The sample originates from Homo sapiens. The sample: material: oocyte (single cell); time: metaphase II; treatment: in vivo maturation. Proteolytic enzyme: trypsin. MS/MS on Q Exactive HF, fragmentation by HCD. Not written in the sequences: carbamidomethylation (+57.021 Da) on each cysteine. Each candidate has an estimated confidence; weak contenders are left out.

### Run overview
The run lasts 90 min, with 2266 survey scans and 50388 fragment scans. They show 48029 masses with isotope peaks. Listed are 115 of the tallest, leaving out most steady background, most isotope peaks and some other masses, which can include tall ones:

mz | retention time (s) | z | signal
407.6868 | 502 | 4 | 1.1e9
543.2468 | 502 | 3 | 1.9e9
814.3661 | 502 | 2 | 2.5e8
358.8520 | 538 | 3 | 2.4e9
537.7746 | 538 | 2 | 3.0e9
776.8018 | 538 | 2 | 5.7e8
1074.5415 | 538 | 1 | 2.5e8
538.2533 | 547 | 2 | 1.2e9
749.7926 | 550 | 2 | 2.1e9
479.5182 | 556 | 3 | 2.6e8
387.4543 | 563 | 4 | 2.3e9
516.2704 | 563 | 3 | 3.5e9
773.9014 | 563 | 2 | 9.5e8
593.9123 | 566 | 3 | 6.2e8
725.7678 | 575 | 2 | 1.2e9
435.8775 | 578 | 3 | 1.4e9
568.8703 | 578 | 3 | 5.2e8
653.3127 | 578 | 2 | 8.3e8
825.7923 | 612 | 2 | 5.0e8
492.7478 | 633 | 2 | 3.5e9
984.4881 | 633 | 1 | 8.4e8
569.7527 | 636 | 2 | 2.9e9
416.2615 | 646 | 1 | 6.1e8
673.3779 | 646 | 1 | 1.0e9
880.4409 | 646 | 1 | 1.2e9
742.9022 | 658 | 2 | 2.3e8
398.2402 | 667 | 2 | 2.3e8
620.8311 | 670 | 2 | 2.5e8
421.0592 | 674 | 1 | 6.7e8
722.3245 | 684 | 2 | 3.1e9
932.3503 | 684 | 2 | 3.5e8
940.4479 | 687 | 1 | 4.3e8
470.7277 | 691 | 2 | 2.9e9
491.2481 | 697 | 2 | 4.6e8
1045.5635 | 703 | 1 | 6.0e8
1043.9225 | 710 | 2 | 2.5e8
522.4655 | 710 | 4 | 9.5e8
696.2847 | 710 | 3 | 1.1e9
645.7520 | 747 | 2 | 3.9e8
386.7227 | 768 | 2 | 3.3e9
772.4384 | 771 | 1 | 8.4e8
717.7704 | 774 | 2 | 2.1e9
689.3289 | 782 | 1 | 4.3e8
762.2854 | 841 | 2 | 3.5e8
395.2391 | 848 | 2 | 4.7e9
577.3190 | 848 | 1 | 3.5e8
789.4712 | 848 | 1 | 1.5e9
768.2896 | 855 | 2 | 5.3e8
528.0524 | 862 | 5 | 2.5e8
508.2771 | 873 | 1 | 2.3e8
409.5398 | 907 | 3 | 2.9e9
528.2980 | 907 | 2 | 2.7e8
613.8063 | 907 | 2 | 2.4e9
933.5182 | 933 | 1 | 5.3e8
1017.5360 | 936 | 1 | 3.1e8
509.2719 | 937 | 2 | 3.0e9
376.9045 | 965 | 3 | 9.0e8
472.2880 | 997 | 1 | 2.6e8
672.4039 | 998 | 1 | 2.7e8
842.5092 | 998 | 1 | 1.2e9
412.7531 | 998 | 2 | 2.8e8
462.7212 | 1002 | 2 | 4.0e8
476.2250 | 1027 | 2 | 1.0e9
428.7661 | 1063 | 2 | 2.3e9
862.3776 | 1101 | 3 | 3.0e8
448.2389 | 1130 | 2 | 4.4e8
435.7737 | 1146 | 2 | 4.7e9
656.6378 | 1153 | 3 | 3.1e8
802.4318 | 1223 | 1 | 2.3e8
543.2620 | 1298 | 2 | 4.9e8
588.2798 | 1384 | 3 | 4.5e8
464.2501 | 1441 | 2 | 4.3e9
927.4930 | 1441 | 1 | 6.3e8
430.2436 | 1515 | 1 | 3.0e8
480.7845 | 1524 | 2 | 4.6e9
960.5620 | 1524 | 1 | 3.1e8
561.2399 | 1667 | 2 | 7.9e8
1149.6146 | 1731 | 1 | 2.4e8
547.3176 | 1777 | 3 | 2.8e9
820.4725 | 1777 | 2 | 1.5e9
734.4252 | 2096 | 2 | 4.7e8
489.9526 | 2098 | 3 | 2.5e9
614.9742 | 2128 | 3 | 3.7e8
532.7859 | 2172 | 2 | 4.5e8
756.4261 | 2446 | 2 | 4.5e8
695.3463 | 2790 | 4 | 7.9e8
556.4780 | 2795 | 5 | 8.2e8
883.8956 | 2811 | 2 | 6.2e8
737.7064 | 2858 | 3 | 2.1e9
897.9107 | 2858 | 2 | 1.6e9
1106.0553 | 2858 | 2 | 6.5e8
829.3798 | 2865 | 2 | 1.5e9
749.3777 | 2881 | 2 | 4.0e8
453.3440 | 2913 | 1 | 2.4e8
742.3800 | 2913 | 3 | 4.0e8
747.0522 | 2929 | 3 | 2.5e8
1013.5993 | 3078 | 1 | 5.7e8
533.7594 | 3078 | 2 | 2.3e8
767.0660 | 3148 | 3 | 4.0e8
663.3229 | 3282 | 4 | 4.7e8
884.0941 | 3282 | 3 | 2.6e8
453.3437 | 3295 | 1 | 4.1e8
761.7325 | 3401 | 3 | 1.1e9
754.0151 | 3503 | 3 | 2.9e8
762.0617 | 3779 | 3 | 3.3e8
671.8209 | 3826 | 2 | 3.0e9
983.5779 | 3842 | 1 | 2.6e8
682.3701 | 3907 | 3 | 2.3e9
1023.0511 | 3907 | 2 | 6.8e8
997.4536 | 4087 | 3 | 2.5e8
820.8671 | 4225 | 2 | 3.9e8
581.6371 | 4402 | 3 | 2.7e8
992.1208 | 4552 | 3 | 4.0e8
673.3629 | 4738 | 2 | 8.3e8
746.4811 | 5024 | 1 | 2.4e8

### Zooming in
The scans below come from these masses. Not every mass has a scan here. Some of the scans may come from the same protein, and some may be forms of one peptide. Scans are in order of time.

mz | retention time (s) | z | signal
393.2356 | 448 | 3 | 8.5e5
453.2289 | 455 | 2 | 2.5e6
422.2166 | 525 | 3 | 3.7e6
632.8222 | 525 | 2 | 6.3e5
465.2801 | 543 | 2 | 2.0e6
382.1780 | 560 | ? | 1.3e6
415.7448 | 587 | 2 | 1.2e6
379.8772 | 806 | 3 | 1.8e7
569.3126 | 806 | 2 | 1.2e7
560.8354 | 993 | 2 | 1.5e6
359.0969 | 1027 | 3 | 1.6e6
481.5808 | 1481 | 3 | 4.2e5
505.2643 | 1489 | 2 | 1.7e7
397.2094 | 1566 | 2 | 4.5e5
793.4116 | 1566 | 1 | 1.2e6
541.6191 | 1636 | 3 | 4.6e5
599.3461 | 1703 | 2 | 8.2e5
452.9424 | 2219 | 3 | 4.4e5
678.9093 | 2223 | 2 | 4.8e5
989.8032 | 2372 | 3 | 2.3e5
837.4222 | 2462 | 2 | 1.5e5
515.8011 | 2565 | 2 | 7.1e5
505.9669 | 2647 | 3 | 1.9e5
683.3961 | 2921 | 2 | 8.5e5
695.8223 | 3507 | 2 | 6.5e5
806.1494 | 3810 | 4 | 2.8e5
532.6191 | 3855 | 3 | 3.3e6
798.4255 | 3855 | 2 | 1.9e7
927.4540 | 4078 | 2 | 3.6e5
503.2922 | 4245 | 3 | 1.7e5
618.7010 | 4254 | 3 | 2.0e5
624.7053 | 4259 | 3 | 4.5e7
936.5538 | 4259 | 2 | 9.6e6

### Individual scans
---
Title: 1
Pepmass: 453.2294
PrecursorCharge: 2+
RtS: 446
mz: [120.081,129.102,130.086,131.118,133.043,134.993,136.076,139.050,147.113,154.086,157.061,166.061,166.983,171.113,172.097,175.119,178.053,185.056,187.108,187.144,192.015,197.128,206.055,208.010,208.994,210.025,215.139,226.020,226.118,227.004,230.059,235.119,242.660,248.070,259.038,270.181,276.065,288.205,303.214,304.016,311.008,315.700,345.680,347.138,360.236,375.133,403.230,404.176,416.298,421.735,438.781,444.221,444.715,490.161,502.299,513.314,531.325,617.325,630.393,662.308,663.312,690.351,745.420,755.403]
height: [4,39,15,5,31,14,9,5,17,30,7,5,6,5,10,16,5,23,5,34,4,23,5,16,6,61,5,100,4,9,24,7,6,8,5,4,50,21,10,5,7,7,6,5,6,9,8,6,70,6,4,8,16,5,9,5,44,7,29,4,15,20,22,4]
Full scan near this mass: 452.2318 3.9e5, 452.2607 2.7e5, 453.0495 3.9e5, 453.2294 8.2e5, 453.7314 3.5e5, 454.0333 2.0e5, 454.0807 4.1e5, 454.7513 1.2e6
Interpreted peaks: y1-H2O at 129.10; y1-NH3 at 130.09; a1 at 133.04; y1 at 147.11; a2 at 248.07; b2 at 276.07; y2 at 303.21; y5^2 at 315.70; a3 at 347.14; b3 at 375.13; y3 at 416.30; p-H2O^2 at 444.22; p-NH3^2 at 444.72; b4 at 490.16; y4-H2O at 513.31; y4 at 531.33; y5 at 630.39; y6 at 745.42
Candidates: {"CDVDIRK": "99%"}

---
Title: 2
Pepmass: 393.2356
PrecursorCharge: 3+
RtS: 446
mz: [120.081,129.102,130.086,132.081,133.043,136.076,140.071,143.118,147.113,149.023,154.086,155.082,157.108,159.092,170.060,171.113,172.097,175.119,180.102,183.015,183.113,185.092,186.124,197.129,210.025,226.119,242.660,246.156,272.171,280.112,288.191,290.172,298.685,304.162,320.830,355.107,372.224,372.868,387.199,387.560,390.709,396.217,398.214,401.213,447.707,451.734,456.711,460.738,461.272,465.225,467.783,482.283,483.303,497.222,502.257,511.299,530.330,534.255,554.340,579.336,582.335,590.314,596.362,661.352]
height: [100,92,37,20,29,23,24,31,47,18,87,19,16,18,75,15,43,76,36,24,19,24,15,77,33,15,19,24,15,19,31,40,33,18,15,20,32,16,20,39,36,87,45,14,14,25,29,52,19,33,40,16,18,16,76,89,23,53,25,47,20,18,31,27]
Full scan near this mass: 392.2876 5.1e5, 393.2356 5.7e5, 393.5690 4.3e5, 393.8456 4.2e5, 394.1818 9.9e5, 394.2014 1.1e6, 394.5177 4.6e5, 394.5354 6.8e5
Interpreted peaks: y1-H2O at 157.11; y1 at 175.12; y2 at 272.17; y5-NH3^2 at 290.17; y5^2 at 298.69; p-NH3^3 at 387.56; b4 at 398.21; y9^2 at 467.78; y4-NH3 at 482.28; a5 at 483.30; b5 at 511.30; a6 at 554.34; y5-NH3 at 579.34; b6 at 582.34; y5 at 596.36
Candidates: {"RSPGLAPARPR": "99%"}

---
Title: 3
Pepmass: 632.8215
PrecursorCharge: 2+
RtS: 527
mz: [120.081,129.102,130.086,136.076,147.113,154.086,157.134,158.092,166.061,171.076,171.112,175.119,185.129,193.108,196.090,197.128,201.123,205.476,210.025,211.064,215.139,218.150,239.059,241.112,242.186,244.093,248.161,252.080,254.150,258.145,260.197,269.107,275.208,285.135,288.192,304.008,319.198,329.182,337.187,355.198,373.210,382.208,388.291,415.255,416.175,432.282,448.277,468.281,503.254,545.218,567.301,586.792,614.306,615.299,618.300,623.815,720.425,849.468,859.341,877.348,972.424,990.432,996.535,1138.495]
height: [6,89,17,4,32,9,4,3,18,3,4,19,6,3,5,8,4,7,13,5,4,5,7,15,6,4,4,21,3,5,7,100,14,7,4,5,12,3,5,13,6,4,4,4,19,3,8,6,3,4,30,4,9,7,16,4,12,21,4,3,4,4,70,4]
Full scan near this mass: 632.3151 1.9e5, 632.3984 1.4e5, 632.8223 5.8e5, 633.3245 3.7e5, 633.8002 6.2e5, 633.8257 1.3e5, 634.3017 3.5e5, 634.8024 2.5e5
Interpreted peaks: immonium F at 120.08; y1-H2O at 129.10; y1-NH3 at 130.09; y1 at 147.11; int. TL-H2O at 197.13; int. TL at 215.14; a2 at 241.11; int. LK at 242.19; b2 at 269.11; y2 at 275.21; int. HF at 285.14; y3 at 388.29; b3 at 416.18; b4 at 545.22; y10^2 at 567.30; p-H2O^2 at 623.82; y7 at 720.43; y8 at 849.47; b8-H2O at 859.34; b8 at 877.35; b9-H2O at 972.42; b9 at 990.43; y9 at 996.54
Candidates: {"MHFESGSTLKK": "99%"}

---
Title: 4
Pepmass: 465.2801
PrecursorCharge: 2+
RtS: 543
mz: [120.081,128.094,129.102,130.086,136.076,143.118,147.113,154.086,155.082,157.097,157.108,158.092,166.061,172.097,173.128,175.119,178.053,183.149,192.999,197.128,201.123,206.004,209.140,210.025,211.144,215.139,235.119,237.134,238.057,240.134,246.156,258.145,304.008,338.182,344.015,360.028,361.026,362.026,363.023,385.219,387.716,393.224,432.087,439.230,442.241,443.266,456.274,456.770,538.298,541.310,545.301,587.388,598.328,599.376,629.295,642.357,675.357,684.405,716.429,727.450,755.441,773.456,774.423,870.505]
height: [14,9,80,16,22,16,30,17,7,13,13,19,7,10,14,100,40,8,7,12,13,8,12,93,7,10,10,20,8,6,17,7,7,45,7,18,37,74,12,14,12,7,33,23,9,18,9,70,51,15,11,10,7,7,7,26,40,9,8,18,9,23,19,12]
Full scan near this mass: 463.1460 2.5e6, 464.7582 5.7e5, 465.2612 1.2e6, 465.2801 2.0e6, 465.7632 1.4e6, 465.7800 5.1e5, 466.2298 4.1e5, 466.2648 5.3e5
Interpreted peaks: y1-H2O at 157.11; y1-NH3 at 158.09; y1 at 175.12; b4 at 442.24; p-H2O^2 at 456.27; p-NH3^2 at 456.77; b5 at 541.31; y5 at 587.39; b6 at 642.36; y6 at 716.43; a7 at 727.45; b7 at 755.44; y7 at 773.46
Candidates: {"RGEVVTIR": "99%"}

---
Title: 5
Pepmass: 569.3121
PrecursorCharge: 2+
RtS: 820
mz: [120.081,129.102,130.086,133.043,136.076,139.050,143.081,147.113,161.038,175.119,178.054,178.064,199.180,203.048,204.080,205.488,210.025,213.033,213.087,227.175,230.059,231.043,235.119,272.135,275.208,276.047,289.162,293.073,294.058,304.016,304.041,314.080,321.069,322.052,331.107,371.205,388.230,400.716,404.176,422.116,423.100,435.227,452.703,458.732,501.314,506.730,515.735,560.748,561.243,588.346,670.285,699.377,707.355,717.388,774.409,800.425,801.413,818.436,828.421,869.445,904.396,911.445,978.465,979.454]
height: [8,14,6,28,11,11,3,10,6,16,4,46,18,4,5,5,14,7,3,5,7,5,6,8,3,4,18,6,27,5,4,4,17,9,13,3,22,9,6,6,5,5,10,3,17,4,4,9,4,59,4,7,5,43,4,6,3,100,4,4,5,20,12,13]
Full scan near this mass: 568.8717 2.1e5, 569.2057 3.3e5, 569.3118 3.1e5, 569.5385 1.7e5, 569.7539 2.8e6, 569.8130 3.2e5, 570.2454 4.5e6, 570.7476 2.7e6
Interpreted peaks: immonium F at 120.08; y1-H2O at 129.10; y1-NH3 at 130.09; y1 at 147.11; a2 at 199.18; b2 at 227.18; y2 at 275.21; y6 at 707.36; y8 at 911.45
Candidates: {"LLGFSESEKK": "90%"}
Likely interfering peptide: CCTESLVNR [z=2] - y1 at 175.12; y2 at 289.16; b2 at 321.07; y3 at 388.23; b3 at 422.12; y4 at 501.31; y5 at 588.35; y6 at 717.39; y7 at 818.44; y8 at 978.47

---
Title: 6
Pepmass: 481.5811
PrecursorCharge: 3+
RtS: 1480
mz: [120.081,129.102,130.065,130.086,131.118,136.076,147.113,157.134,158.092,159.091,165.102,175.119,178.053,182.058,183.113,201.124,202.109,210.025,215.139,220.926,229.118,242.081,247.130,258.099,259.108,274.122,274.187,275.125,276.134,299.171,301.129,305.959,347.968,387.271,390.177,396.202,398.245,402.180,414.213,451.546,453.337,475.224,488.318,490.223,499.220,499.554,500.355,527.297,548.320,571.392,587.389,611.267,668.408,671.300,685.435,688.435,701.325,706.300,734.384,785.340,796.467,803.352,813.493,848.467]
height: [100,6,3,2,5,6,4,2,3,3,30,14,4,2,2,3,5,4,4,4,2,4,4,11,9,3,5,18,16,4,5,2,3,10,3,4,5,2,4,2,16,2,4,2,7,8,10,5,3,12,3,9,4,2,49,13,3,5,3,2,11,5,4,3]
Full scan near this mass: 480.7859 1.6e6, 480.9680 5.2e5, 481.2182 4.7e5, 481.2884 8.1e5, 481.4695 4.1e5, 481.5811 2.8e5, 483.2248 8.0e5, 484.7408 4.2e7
Interpreted peaks: immonium Y at 136.08; y1-NH3 at 158.09; y1 at 175.12; b2 at 301.13; b3-H2O at 396.20; y7^2 at 402.18; b3 at 414.21; y4 at 490.22; b4 at 527.30; y6 at 706.30; y7-H2O at 785.34; y7 at 803.35
Candidates: {"HYLILPSEEEGR": "90%"}
Likely interfering peptide: FQNALLVR [z=2] - y2 at 274.19; b2 at 276.13; y3 at 387.27; b3 at 390.18; y4 at 500.36; y5 at 571.39; y6 at 685.44; y7 at 813.49

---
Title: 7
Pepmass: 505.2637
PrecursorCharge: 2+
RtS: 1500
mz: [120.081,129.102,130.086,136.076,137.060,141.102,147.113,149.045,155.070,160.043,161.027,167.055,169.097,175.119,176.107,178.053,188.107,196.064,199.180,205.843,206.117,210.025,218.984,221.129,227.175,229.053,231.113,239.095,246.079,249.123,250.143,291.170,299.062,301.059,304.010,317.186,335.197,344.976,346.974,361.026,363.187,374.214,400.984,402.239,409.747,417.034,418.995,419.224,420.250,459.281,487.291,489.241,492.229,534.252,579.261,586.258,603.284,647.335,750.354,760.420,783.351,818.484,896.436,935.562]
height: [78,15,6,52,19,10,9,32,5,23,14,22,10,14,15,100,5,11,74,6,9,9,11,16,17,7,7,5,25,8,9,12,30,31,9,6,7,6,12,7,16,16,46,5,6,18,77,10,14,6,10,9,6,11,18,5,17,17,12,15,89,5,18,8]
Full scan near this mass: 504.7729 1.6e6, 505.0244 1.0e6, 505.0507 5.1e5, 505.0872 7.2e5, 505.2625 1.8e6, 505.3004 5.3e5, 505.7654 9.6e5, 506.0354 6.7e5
Against scan 5, this peptide measures about 128.10 Da lighter. Recurring here: that scan's b2 and y1. Moved by the same mass: scan 5's y6 to 579.26 (y5 here), y8 to 783.35 (y7 here).
Interpreted peaks: immonium F at 120.08; y1-H2O at 129.10; y1-NH3 at 130.09; y1 at 147.11; a2 at 199.18; b2 at 227.18; y3 at 363.19; y4 at 492.23; y5 at 579.26; b6 at 647.34; y7 at 783.35; y8 at 896.44
Candidates: {"LLGFSESEK": "99%"}

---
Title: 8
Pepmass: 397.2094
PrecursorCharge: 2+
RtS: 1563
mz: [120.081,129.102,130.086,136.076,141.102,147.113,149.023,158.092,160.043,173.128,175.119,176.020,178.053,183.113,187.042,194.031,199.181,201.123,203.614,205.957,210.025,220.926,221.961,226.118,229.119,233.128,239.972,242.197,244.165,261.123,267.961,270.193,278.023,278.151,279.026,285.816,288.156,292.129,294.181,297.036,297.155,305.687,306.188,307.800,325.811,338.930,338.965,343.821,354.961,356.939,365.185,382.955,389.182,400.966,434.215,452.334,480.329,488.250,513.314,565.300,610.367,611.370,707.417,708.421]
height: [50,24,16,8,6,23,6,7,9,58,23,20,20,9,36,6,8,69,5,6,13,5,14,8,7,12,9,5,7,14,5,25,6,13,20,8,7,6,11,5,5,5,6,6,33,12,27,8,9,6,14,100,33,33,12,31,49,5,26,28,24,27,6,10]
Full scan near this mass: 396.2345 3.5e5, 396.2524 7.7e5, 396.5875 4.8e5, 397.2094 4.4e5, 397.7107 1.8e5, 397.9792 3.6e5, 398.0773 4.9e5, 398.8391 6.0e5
Interpreted peaks: y1-H2O at 129.10; y1-NH3 at 130.09; y1 at 147.11; a2 at 201.12; b2 at 229.12; y2-NH3 at 261.12; y2 at 278.15; a3 at 288.16; y3 at 365.19; y5 at 565.30
Candidates: {"DLSLSMK": "95%"}
Likely interfering peptide: RLPLPPPQIR [z=3] - y1 at 175.12; b2 at 270.19; b4 at 480.33; y4 at 513.31; y5 at 610.37; y6 at 707.42

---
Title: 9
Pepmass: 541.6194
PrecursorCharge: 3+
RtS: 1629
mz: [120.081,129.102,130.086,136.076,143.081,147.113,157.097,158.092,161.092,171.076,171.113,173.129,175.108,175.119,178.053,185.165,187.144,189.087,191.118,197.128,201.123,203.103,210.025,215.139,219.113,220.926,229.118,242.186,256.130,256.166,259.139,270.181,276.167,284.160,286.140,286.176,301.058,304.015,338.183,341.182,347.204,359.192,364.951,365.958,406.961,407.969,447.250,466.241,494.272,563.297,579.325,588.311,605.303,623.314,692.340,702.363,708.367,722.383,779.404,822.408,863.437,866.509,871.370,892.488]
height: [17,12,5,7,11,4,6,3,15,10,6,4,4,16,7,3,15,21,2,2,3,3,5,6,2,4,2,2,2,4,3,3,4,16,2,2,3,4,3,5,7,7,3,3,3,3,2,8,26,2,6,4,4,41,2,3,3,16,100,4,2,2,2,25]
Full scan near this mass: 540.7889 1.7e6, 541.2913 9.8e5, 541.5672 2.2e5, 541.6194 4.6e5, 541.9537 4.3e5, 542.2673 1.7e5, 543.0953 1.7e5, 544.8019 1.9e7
Interpreted peaks: immonium Y at 136.08; y1-NH3 at 158.09; a2 at 175.11; y1 at 175.12; b2 at 203.10; y2 at 338.18; y3 at 466.24; y4 at 579.33; b6 at 702.36; y5 at 708.37; y6 at 822.41
Candidates: {"TTLKEEVNELQYR": "90%"}

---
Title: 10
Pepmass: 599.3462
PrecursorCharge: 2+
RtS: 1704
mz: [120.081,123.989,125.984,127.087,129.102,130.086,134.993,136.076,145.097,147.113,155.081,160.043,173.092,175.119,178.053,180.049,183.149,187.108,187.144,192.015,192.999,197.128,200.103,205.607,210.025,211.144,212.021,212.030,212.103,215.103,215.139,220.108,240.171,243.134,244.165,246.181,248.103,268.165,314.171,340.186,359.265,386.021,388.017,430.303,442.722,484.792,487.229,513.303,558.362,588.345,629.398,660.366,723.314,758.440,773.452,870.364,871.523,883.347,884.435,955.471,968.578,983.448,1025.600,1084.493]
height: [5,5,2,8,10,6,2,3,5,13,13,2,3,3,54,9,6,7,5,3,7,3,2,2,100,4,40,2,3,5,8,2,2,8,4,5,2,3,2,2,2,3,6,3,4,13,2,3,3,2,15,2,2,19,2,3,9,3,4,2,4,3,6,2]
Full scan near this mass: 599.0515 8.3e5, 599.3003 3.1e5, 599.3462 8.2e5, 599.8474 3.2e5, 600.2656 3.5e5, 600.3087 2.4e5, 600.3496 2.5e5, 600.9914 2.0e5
Interpreted peaks: y1-H2O at 129.10; y1-NH3 at 130.09; a2 at 145.10; y1 at 147.11; b2-H2O at 155.08; b2 at 173.09; b3-H2O at 212.10; y2 at 246.18; int. GPL at 268.17; int. LEA at 314.17; int. PLE at 340.19; y3 at 359.27; y4 at 430.30; y9^2 at 484.79; y10^2 at 513.30; y5 at 558.36; y6 at 629.40; y7 at 758.44; y8 at 871.52; y9 at 968.58; y10 at 1025.60
Candidates: {"ATGPLEAQALVK": "99%"}

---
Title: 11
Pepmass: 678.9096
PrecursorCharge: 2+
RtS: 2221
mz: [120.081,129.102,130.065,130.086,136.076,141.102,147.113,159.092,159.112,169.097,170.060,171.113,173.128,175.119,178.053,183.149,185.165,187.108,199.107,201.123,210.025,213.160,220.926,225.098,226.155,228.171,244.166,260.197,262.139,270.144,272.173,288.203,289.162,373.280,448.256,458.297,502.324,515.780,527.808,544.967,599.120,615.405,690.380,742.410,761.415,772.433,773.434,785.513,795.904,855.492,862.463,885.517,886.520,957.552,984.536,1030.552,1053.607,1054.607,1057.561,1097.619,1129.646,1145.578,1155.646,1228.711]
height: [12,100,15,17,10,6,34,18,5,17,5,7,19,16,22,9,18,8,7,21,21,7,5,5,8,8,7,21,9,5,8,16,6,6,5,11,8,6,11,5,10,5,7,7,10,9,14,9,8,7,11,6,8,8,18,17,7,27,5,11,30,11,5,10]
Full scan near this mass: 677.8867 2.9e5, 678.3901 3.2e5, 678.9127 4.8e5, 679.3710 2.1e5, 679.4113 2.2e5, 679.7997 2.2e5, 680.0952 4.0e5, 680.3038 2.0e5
Interpreted peaks: y1-H2O at 129.10; y1-NH3 at 130.09; y1 at 147.11; b2 at 228.17; y2 at 260.20; y3 at 373.28; y4 at 502.32; y5 at 615.41; b7 at 742.41; y7 at 785.51; b8 at 855.49; b9 at 984.54; b10 at 1097.62; y10 at 1129.65; y11 at 1228.71
Candidates: {"KVSEQGLIEILK": "99%"}

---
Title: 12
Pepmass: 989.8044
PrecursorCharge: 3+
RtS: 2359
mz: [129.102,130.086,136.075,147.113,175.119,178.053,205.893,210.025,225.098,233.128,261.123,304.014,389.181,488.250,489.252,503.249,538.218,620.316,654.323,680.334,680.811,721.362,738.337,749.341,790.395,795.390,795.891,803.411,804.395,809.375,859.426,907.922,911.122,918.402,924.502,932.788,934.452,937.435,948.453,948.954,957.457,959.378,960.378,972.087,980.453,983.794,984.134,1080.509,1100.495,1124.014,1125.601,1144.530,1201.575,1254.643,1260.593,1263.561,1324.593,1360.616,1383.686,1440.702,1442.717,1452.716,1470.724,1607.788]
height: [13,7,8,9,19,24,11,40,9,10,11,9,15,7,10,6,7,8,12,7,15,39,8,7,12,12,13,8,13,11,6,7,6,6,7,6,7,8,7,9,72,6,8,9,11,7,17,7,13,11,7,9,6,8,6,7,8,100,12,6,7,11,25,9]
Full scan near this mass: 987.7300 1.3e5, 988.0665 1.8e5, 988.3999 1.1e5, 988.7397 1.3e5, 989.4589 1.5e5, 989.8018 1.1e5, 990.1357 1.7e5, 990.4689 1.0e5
Interpreted peaks: immonium Y at 136.08; y1 at 175.12; int. SH at 225.10; b4^2 at 261.12; b5 at 620.32; y5 at 680.33; y10^2 at 680.81; b6 at 721.36; y11^2 at 749.34; b14-H2O^2 at 795.39; b14-H2O^2+i at 795.89; b14^2 at 804.40; y6 at 809.38; b16^2 at 934.45; y7 at 937.44; p-H2O^3 at 983.79; p-NH3^3 at 984.13; y8 at 1100.50; y18^2 at 1124.01; b10 at 1125.60; b19^2 at 1144.53; b11 at 1254.64; y9 at 1263.56; y10 at 1360.62; b12 at 1383.69; a13 at 1442.72; b13-H2O at 1452.72; b13 at 1470.72; b14 at 1607.79
Candidates: {"RSYNVTPPPIEESHPYYQEIYNDR": "99%"}

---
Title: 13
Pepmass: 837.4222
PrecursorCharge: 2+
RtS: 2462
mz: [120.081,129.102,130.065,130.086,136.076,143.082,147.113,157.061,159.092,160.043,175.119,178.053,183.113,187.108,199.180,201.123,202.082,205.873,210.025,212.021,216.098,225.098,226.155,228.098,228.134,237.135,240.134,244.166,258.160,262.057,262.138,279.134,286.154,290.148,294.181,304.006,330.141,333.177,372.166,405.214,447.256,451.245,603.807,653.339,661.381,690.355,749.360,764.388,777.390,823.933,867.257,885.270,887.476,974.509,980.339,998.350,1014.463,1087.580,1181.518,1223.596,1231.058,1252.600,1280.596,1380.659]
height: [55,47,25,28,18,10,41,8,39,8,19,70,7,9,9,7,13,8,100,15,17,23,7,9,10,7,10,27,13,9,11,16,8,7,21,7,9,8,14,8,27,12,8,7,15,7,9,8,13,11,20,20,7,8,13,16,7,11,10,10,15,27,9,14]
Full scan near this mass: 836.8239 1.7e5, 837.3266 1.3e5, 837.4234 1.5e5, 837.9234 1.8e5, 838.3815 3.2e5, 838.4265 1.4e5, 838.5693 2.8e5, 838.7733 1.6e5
Interpreted peaks: immonium F at 120.08; y1-H2O at 129.10; y1-NH3 at 130.09; immonium Y at 136.08; y1 at 147.11; y2 at 294.18; y3-NH3 at 405.21; b3 at 451.25; b5 at 661.38; y11^2 at 690.36; b7 at 887.48; b8 at 974.51; y10 at 1223.60; b10 at 1252.60; b11 at 1380.66
Candidates: {"FFRPLPESYDQFK": "99%"}

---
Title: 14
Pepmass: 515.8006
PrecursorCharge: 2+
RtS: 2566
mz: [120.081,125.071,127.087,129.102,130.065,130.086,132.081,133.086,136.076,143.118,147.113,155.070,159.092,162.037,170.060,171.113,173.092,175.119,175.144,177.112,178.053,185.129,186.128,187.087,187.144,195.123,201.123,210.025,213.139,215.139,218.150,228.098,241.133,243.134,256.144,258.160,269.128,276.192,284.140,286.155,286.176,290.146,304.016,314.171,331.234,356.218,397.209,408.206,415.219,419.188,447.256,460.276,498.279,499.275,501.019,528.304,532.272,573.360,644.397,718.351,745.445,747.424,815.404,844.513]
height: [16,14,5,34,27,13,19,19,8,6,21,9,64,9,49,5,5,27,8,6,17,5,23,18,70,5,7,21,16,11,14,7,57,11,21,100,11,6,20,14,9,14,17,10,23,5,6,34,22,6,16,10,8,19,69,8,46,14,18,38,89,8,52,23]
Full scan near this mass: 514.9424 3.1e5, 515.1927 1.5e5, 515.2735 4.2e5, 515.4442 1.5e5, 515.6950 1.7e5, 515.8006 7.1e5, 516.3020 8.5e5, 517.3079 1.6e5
Interpreted peaks: y1-H2O at 129.10; y1-NH3 at 130.09; y1 at 147.11; immonium W at 159.09; y2-NH3 at 201.12; y2 at 218.15; a2 at 258.16; b2 at 286.16; int. TAL at 286.18; int. ALE at 314.17; y3 at 331.23; int. LEL at 356.22; int. TALE at 415.22; y4 at 460.28; y5 at 573.36; y6 at 644.40; y7 at 745.45; y8 at 844.51
Candidates: {"WVTALELAK": "99%"}

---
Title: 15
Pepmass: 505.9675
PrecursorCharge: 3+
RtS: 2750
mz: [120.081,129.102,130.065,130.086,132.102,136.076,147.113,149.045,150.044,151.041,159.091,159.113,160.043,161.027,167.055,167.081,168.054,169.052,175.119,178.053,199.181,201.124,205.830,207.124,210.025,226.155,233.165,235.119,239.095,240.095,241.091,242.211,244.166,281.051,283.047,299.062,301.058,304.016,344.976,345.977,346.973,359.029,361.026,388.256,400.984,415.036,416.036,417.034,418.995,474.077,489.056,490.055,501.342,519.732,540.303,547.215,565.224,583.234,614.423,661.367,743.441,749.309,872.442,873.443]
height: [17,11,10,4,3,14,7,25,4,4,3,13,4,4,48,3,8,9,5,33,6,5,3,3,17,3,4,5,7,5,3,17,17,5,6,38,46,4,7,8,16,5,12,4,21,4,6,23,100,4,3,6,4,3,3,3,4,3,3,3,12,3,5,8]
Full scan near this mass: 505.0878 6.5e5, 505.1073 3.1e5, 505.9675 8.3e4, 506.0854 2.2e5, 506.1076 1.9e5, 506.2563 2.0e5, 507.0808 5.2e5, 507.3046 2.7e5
Interpreted peaks: y1-H2O at 129.10; y1-NH3 at 130.09; y1 at 147.11; y3^2 at 159.11; y4 at 388.26; y5 at 501.34; y6 at 614.42
Candidates: {"KM(+15.99)LPESSLLIALGK": "90%"}

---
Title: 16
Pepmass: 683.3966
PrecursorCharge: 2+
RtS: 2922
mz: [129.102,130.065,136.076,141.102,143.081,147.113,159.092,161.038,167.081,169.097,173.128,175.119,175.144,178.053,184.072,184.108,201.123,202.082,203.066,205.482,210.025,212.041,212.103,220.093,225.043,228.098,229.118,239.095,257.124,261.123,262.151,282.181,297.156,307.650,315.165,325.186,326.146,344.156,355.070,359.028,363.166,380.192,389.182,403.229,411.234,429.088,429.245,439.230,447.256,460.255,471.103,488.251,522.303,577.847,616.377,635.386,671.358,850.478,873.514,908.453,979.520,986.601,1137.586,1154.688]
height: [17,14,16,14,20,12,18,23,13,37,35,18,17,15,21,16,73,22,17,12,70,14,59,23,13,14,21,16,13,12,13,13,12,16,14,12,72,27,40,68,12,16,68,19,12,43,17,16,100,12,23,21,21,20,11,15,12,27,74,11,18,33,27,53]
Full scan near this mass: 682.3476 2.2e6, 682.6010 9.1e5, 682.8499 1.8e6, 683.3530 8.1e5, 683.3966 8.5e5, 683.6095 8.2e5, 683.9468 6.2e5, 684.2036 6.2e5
Interpreted peaks: y1 at 175.12; a2 at 184.11; b2 at 212.10; b4-NH3 at 363.17; b4 at 380.19; y11^2 at 577.85; y5 at 616.38; y8 at 873.51; b10 at 979.52; y9 at 986.60; y11 at 1154.69
Candidates: {"PNPAIGSITQLVR": "99%"}

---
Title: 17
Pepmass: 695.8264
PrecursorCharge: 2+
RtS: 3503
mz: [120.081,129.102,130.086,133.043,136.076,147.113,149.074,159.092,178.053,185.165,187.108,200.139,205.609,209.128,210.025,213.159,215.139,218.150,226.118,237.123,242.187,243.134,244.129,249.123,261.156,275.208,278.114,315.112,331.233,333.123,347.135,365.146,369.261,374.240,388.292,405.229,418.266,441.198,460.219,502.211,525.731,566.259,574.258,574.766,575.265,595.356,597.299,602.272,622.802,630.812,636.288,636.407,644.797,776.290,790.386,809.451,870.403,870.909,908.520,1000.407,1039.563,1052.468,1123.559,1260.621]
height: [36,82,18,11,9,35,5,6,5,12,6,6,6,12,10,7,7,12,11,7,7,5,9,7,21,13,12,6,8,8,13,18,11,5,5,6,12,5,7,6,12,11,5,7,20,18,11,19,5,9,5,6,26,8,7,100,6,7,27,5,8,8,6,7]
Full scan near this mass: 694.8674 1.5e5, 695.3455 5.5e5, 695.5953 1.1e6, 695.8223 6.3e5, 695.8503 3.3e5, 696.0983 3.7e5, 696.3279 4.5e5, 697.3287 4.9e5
Interpreted peaks: y1-H2O at 129.10; y1-NH3 at 130.09; y1 at 147.11; a2 at 215.14; b2 at 243.13; y2-NH3 at 244.13; y2 at 261.16; y3 at 374.24; y10^2 at 574.77
Candidates: {"ELPPGVEELLNK + an iron(III) ion in place of three protons (+52.911 Da) (site open)": "40%"}

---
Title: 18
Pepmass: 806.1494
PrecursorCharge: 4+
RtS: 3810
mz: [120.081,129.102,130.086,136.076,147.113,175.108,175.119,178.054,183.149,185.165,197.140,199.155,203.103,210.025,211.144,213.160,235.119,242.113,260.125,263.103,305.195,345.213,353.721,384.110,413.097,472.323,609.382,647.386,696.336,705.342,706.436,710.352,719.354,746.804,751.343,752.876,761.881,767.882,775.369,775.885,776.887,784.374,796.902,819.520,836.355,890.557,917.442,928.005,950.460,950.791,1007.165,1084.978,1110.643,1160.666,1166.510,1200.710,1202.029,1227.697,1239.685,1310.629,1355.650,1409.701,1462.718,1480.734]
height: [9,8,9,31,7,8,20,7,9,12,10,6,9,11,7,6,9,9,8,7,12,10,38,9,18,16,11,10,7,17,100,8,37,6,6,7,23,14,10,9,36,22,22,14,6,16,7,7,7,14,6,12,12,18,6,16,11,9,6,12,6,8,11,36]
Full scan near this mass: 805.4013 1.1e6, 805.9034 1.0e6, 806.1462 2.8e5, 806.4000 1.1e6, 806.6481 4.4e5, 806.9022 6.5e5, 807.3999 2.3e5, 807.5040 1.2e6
Interpreted peaks: immonium Y at 136.08; a2 at 175.11; y1 at 175.12; int. PI-CO at 183.15; int. IV-CO at 185.17; b2 at 203.10; int. PI at 211.14; int. IV at 213.16; int. PH at 235.12; b3-H2O at 242.11; b3 at 260.13; y5^2 at 305.20; y6^2 at 353.72; y4 at 472.32; y5 at 609.38; y6 at 706.44; b15-H2O^2 at 746.80; y7 at 819.52; y8 at 890.56; y25^3 at 917.44; y26^3 at 950.46; y26^3+i at 950.79; y28^3 at 1007.17; b21^2 at 1084.98; y10 at 1110.64; b22^2 at 1166.51; b23^2 at 1202.03; y11 at 1239.69
Candidates: {"TTGIVMDSGDGVTHTVPIYEGYALPHAILR plus a potassium ion in place of a proton (+37.956 Da), site not determined": "40%"}

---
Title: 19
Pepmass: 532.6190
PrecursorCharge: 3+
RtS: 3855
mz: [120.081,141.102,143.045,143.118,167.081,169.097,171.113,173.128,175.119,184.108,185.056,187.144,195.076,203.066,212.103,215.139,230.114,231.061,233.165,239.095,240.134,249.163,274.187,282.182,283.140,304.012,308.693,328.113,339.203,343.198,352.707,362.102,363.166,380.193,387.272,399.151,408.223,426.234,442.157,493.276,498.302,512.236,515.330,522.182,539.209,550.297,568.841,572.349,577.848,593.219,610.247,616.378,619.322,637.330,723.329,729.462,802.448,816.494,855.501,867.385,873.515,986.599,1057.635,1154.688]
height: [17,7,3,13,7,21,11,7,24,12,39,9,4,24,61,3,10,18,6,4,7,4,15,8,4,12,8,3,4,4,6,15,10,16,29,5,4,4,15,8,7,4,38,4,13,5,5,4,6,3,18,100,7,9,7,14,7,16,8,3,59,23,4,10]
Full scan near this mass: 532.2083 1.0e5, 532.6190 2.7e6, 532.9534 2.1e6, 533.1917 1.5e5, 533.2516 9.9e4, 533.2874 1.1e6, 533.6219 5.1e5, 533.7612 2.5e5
Relative to scan 16, this peptide measures about 230.06 Da heavier. Shared peaks include scan 16's y1, y5, y8, y9, y11 and y11^2. Moved by the same mass: that scan's b2 to 442.16 (b4 here), b4 to 610.25 (b6 here).
Interpreted peaks: int. PA-CO at 141.10; int. IG-CO at 143.12; int. PA at 169.10; int. IG at 171.11; y1 at 175.12; int. PN-CO at 184.11; int. IT-CO at 187.14; a2 at 203.07; int. PN at 212.10; int. IT at 215.14; int. TQ at 230.11; b2 at 231.06; y2 at 274.19; int. PAI at 282.18; int. NPA at 283.14; y5^2 at 308.69; b3 at 328.11; int. PAIG at 339.20; int. ITQ at 343.20; int. PNPA at 380.19; y3 at 387.27; int. PAIGS at 426.23; b4 at 442.16; int. PNPAI at 493.28; y4-NH3 at 498.30; y4 at 515.33; b5-NH3 at 522.18; b5 at 539.21; int. PNPAIG at 550.30; y11-H2O^2 at 568.84; y11^2 at 577.85; b6-NH3 at 593.22; b6 at 610.25; y5 at 616.38; b7 at 723.33; y6 at 729.46; y7 at 816.49; y8-H2O at 855.50; b9 at 867.39; y8 at 873.52; y9 at 986.60; y10 at 1057.64; y11 at 1154.69
Candidates: {"DDPNPAIGSITQLVR": "99%"}

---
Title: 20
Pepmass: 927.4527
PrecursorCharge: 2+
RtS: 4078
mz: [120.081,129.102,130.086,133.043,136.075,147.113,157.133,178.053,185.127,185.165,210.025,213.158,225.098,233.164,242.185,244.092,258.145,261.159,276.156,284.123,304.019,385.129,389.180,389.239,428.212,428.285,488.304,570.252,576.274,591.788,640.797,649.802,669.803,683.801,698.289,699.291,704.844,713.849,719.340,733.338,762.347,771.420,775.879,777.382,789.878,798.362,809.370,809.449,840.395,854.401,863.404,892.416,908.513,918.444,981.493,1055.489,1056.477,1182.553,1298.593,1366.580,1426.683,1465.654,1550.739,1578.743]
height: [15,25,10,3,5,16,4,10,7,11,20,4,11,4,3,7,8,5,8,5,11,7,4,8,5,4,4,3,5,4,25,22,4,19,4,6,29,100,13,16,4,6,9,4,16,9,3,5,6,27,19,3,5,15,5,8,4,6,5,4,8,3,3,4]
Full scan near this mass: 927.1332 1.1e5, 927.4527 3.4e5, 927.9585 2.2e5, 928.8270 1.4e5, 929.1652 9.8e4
Interpreted peaks: immonium F at 120.08; y1-H2O at 129.10; y1-NH3 at 130.09; immonium Y at 136.08; y1 at 147.11; a2 at 157.13; b2 at 185.13; int. VL-CO at 185.17; int. VL at 213.16; int. QD at 244.09; y2-H2O at 258.15; y2 at 276.16; y3 at 389.24; b4 at 428.21; y4 at 488.30; y10^2 at 591.79; y12-H2O^2 at 704.84; y12^2 at 713.85; y13-H2O^2 at 762.35; y7 at 809.37; p-H2O^2 at 918.44; y10 at 1182.55; b12 at 1366.58; y12 at 1426.68; b13 at 1465.65; a14 at 1550.74; b14 at 1578.74
Candidates: {"LAQDPFPLYPGEVLEK plus a calcium ion in place of two protons (+37.947 Da), site not determined": "90%"}

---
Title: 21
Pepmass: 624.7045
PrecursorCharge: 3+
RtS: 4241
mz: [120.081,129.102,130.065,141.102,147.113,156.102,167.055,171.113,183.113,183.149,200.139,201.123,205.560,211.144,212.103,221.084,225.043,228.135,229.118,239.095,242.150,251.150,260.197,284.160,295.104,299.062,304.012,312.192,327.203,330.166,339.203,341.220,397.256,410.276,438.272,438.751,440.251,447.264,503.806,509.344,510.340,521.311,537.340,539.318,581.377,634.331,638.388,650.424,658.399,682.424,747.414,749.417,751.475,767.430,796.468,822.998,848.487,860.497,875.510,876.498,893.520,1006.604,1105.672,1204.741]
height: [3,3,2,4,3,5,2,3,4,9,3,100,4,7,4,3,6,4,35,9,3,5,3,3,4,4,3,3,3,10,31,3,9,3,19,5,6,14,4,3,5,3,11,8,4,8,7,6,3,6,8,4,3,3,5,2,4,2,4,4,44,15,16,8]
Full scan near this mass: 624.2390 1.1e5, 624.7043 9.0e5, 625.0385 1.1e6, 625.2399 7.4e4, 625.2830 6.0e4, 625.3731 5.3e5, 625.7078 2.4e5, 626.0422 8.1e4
Interpreted peaks: y1-H2O at 129.10; y1 at 147.11; int. PL-CO at 183.15; int. QV-CO at 200.14; a2 at 201.12; int. PL at 211.14; int. PN at 212.10; int. QV at 228.14; b2 at 229.12; int. LQ at 242.15; int. LH at 251.15; y2 at 260.20; int. ITP at 312.19; int. QVV at 327.20; b3 at 330.17; int. PLQ at 339.20; int. LQV at 341.22; y3 at 397.26; int. PLQV at 438.27; y8-NH3^2 at 438.75; int. TPLQ at 440.25; y8^2 at 447.26; y9^2 at 503.81; y4 at 510.34; int. PLQVV at 537.34; y5 at 581.38; int. PNTALH at 634.33; int. PLQVVL at 650.42; y6 at 682.42; b7-H2O at 749.42; b7 at 767.43; y7 at 796.47; b8-H2O at 848.49; y8-H2O at 875.51; y8-NH3 at 876.50; y8 at 893.52; y9 at 1006.60; y10 at 1105.67; y11 at 1204.74
Candidates: {"DITPLQVVLPNTALHLK": "99%"}

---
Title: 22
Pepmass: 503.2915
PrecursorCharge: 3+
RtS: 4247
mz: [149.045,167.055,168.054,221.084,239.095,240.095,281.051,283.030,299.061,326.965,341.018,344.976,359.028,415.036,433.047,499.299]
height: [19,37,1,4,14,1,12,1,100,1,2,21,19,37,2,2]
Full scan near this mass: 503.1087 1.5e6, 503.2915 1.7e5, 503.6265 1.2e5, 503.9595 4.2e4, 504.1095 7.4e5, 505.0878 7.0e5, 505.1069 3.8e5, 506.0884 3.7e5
Interpreted peaks: y4 at 499.30
Candidates: {"NILQELLGQPVQR": "30%"}

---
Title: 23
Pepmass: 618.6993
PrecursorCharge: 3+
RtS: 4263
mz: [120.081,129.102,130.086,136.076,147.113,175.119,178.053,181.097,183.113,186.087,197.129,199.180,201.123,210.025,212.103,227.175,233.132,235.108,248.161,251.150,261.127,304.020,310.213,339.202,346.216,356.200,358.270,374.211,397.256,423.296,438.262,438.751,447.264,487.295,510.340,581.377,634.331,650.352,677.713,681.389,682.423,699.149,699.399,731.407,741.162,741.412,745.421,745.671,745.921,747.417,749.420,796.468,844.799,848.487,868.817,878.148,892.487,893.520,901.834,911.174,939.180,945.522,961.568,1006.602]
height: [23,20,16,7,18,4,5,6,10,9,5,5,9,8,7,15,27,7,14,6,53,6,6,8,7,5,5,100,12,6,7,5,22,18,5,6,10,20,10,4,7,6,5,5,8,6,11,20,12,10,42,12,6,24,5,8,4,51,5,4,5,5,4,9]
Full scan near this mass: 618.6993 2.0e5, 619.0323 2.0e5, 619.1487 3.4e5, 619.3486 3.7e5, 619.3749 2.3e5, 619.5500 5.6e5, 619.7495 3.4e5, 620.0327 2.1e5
Interpreted peaks: y1-H2O at 129.10; y1-NH3 at 130.09; y1 at 147.11; a2 at 183.11; int. VLP at 310.21; int. PLQ at 339.20; y3 at 397.26; y8-H2O^2 at 438.26; y8-NH3^2 at 438.75; y8^2 at 447.26; y4 at 510.34; y5 at 581.38; int. PNTALH at 634.33; b6 at 650.35; y6 at 682.42; b7-H2O at 731.41; b7 at 749.42; y7 at 796.47; b8 at 848.49; y8 at 893.52; b9 at 961.57; y9 at 1006.60
Candidates: {"D(-18.01)ITPLQVVLPNTALHLK": "50%", "DIT(-18.01)PLQVVLPNTALHLK": "40%"}
These differ only in where the modification sits.

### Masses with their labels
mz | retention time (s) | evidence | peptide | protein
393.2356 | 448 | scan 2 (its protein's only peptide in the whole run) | RSPGLAPARPR | EGFL7 (rests on one peptide)
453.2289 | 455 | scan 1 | CDVDIRK | ACTG1 (or a close relative)
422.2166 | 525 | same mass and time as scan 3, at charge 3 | MHFESGSTLKK | UCHL3
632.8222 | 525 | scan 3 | MHFESGSTLKK | UCHL3
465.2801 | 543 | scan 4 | RGEVVTIR | TMED8
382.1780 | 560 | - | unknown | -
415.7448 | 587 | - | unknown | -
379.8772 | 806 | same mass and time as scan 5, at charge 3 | LLGFSESEKK | NLRP9
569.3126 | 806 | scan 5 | LLGFSESEKK | NLRP9
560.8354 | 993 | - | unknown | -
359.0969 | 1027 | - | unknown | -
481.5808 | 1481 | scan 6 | HYLILPSEEEGR | GRB7
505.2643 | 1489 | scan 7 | LLGFSESEK | NLRP9
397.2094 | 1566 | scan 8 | DLSLSMK | WDR44 (or a close relative)
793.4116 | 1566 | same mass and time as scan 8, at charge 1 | DLSLSMK | WDR44 (or a close relative)
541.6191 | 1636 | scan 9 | TTLKEEVNELQYR | SPDL1
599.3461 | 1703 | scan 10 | ATGPLEAQALVK | TMED8
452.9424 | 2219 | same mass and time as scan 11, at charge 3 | KVSEQGLIEILK | PDCD5
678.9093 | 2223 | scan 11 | KVSEQGLIEILK | PDCD5
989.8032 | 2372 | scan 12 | RSYNVTPPPIEESHPYYQEIYNDR | BPGM
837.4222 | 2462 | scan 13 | FFRPLPESYDQFK | PNLDC1
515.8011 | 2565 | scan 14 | WVTALELAK | OSBP
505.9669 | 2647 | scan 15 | KM(+15.99)LPESSLLIALGK | NLRP9
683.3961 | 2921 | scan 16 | PNPAIGSITQLVR | NLRP9
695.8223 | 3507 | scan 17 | ELPPGVEELLNK with an iron(III) ion in place of three protons (+52.911 Da) (unlocalised) (only a guess) | MVP, if the peptide is right
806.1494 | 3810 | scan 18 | TTGIVMDSGDGVTHTVPIYEGYALPHAILR, carrying a potassium ion in place of a proton (+37.956 Da) at an undetermined site (only a guess) | ACTG1 (or a close relative), if the peptide is right
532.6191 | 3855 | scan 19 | DDPNPAIGSITQLVR | NLRP9
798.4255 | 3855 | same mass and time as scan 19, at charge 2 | DDPNPAIGSITQLVR | NLRP9
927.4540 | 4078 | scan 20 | LAQDPFPLYPGEVLEK + a calcium ion in place of two protons (+37.947 Da) (site open) | MVP
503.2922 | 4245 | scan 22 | NILQELLGQPVQR (only a guess) | EIF4ENIF1, if the peptide is right
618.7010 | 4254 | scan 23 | D(-18.01)ITPLQVVLPNTALHLK (site uncertain) | MVP
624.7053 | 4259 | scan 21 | DITPLQVVLPNTALHLK | MVP
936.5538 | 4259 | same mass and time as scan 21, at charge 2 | DITPLQVVLPNTALHLK | MVP

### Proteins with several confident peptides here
- Scans 4 and 10: 2 peptides of Protein TMED8 (TMED8, Q6PL24). These scans cover residues 84-95 and 187-194 of its 325 residues.
- Scans 5, 7, 15, 16 and 19: 5 peptides of NACHT, LRR and PYD domains-containing protein 9 (NLRP9, Q7RTR0). These scans cover residues 264-277, 295-304 and 464-478 of its 991 residues.
- Scans 20, 21 and 23: 2 peptides of Major vault protein (MVP, Q14764). These scans cover residues 92-124 of its 893 residues. Scan 17 may belong here too.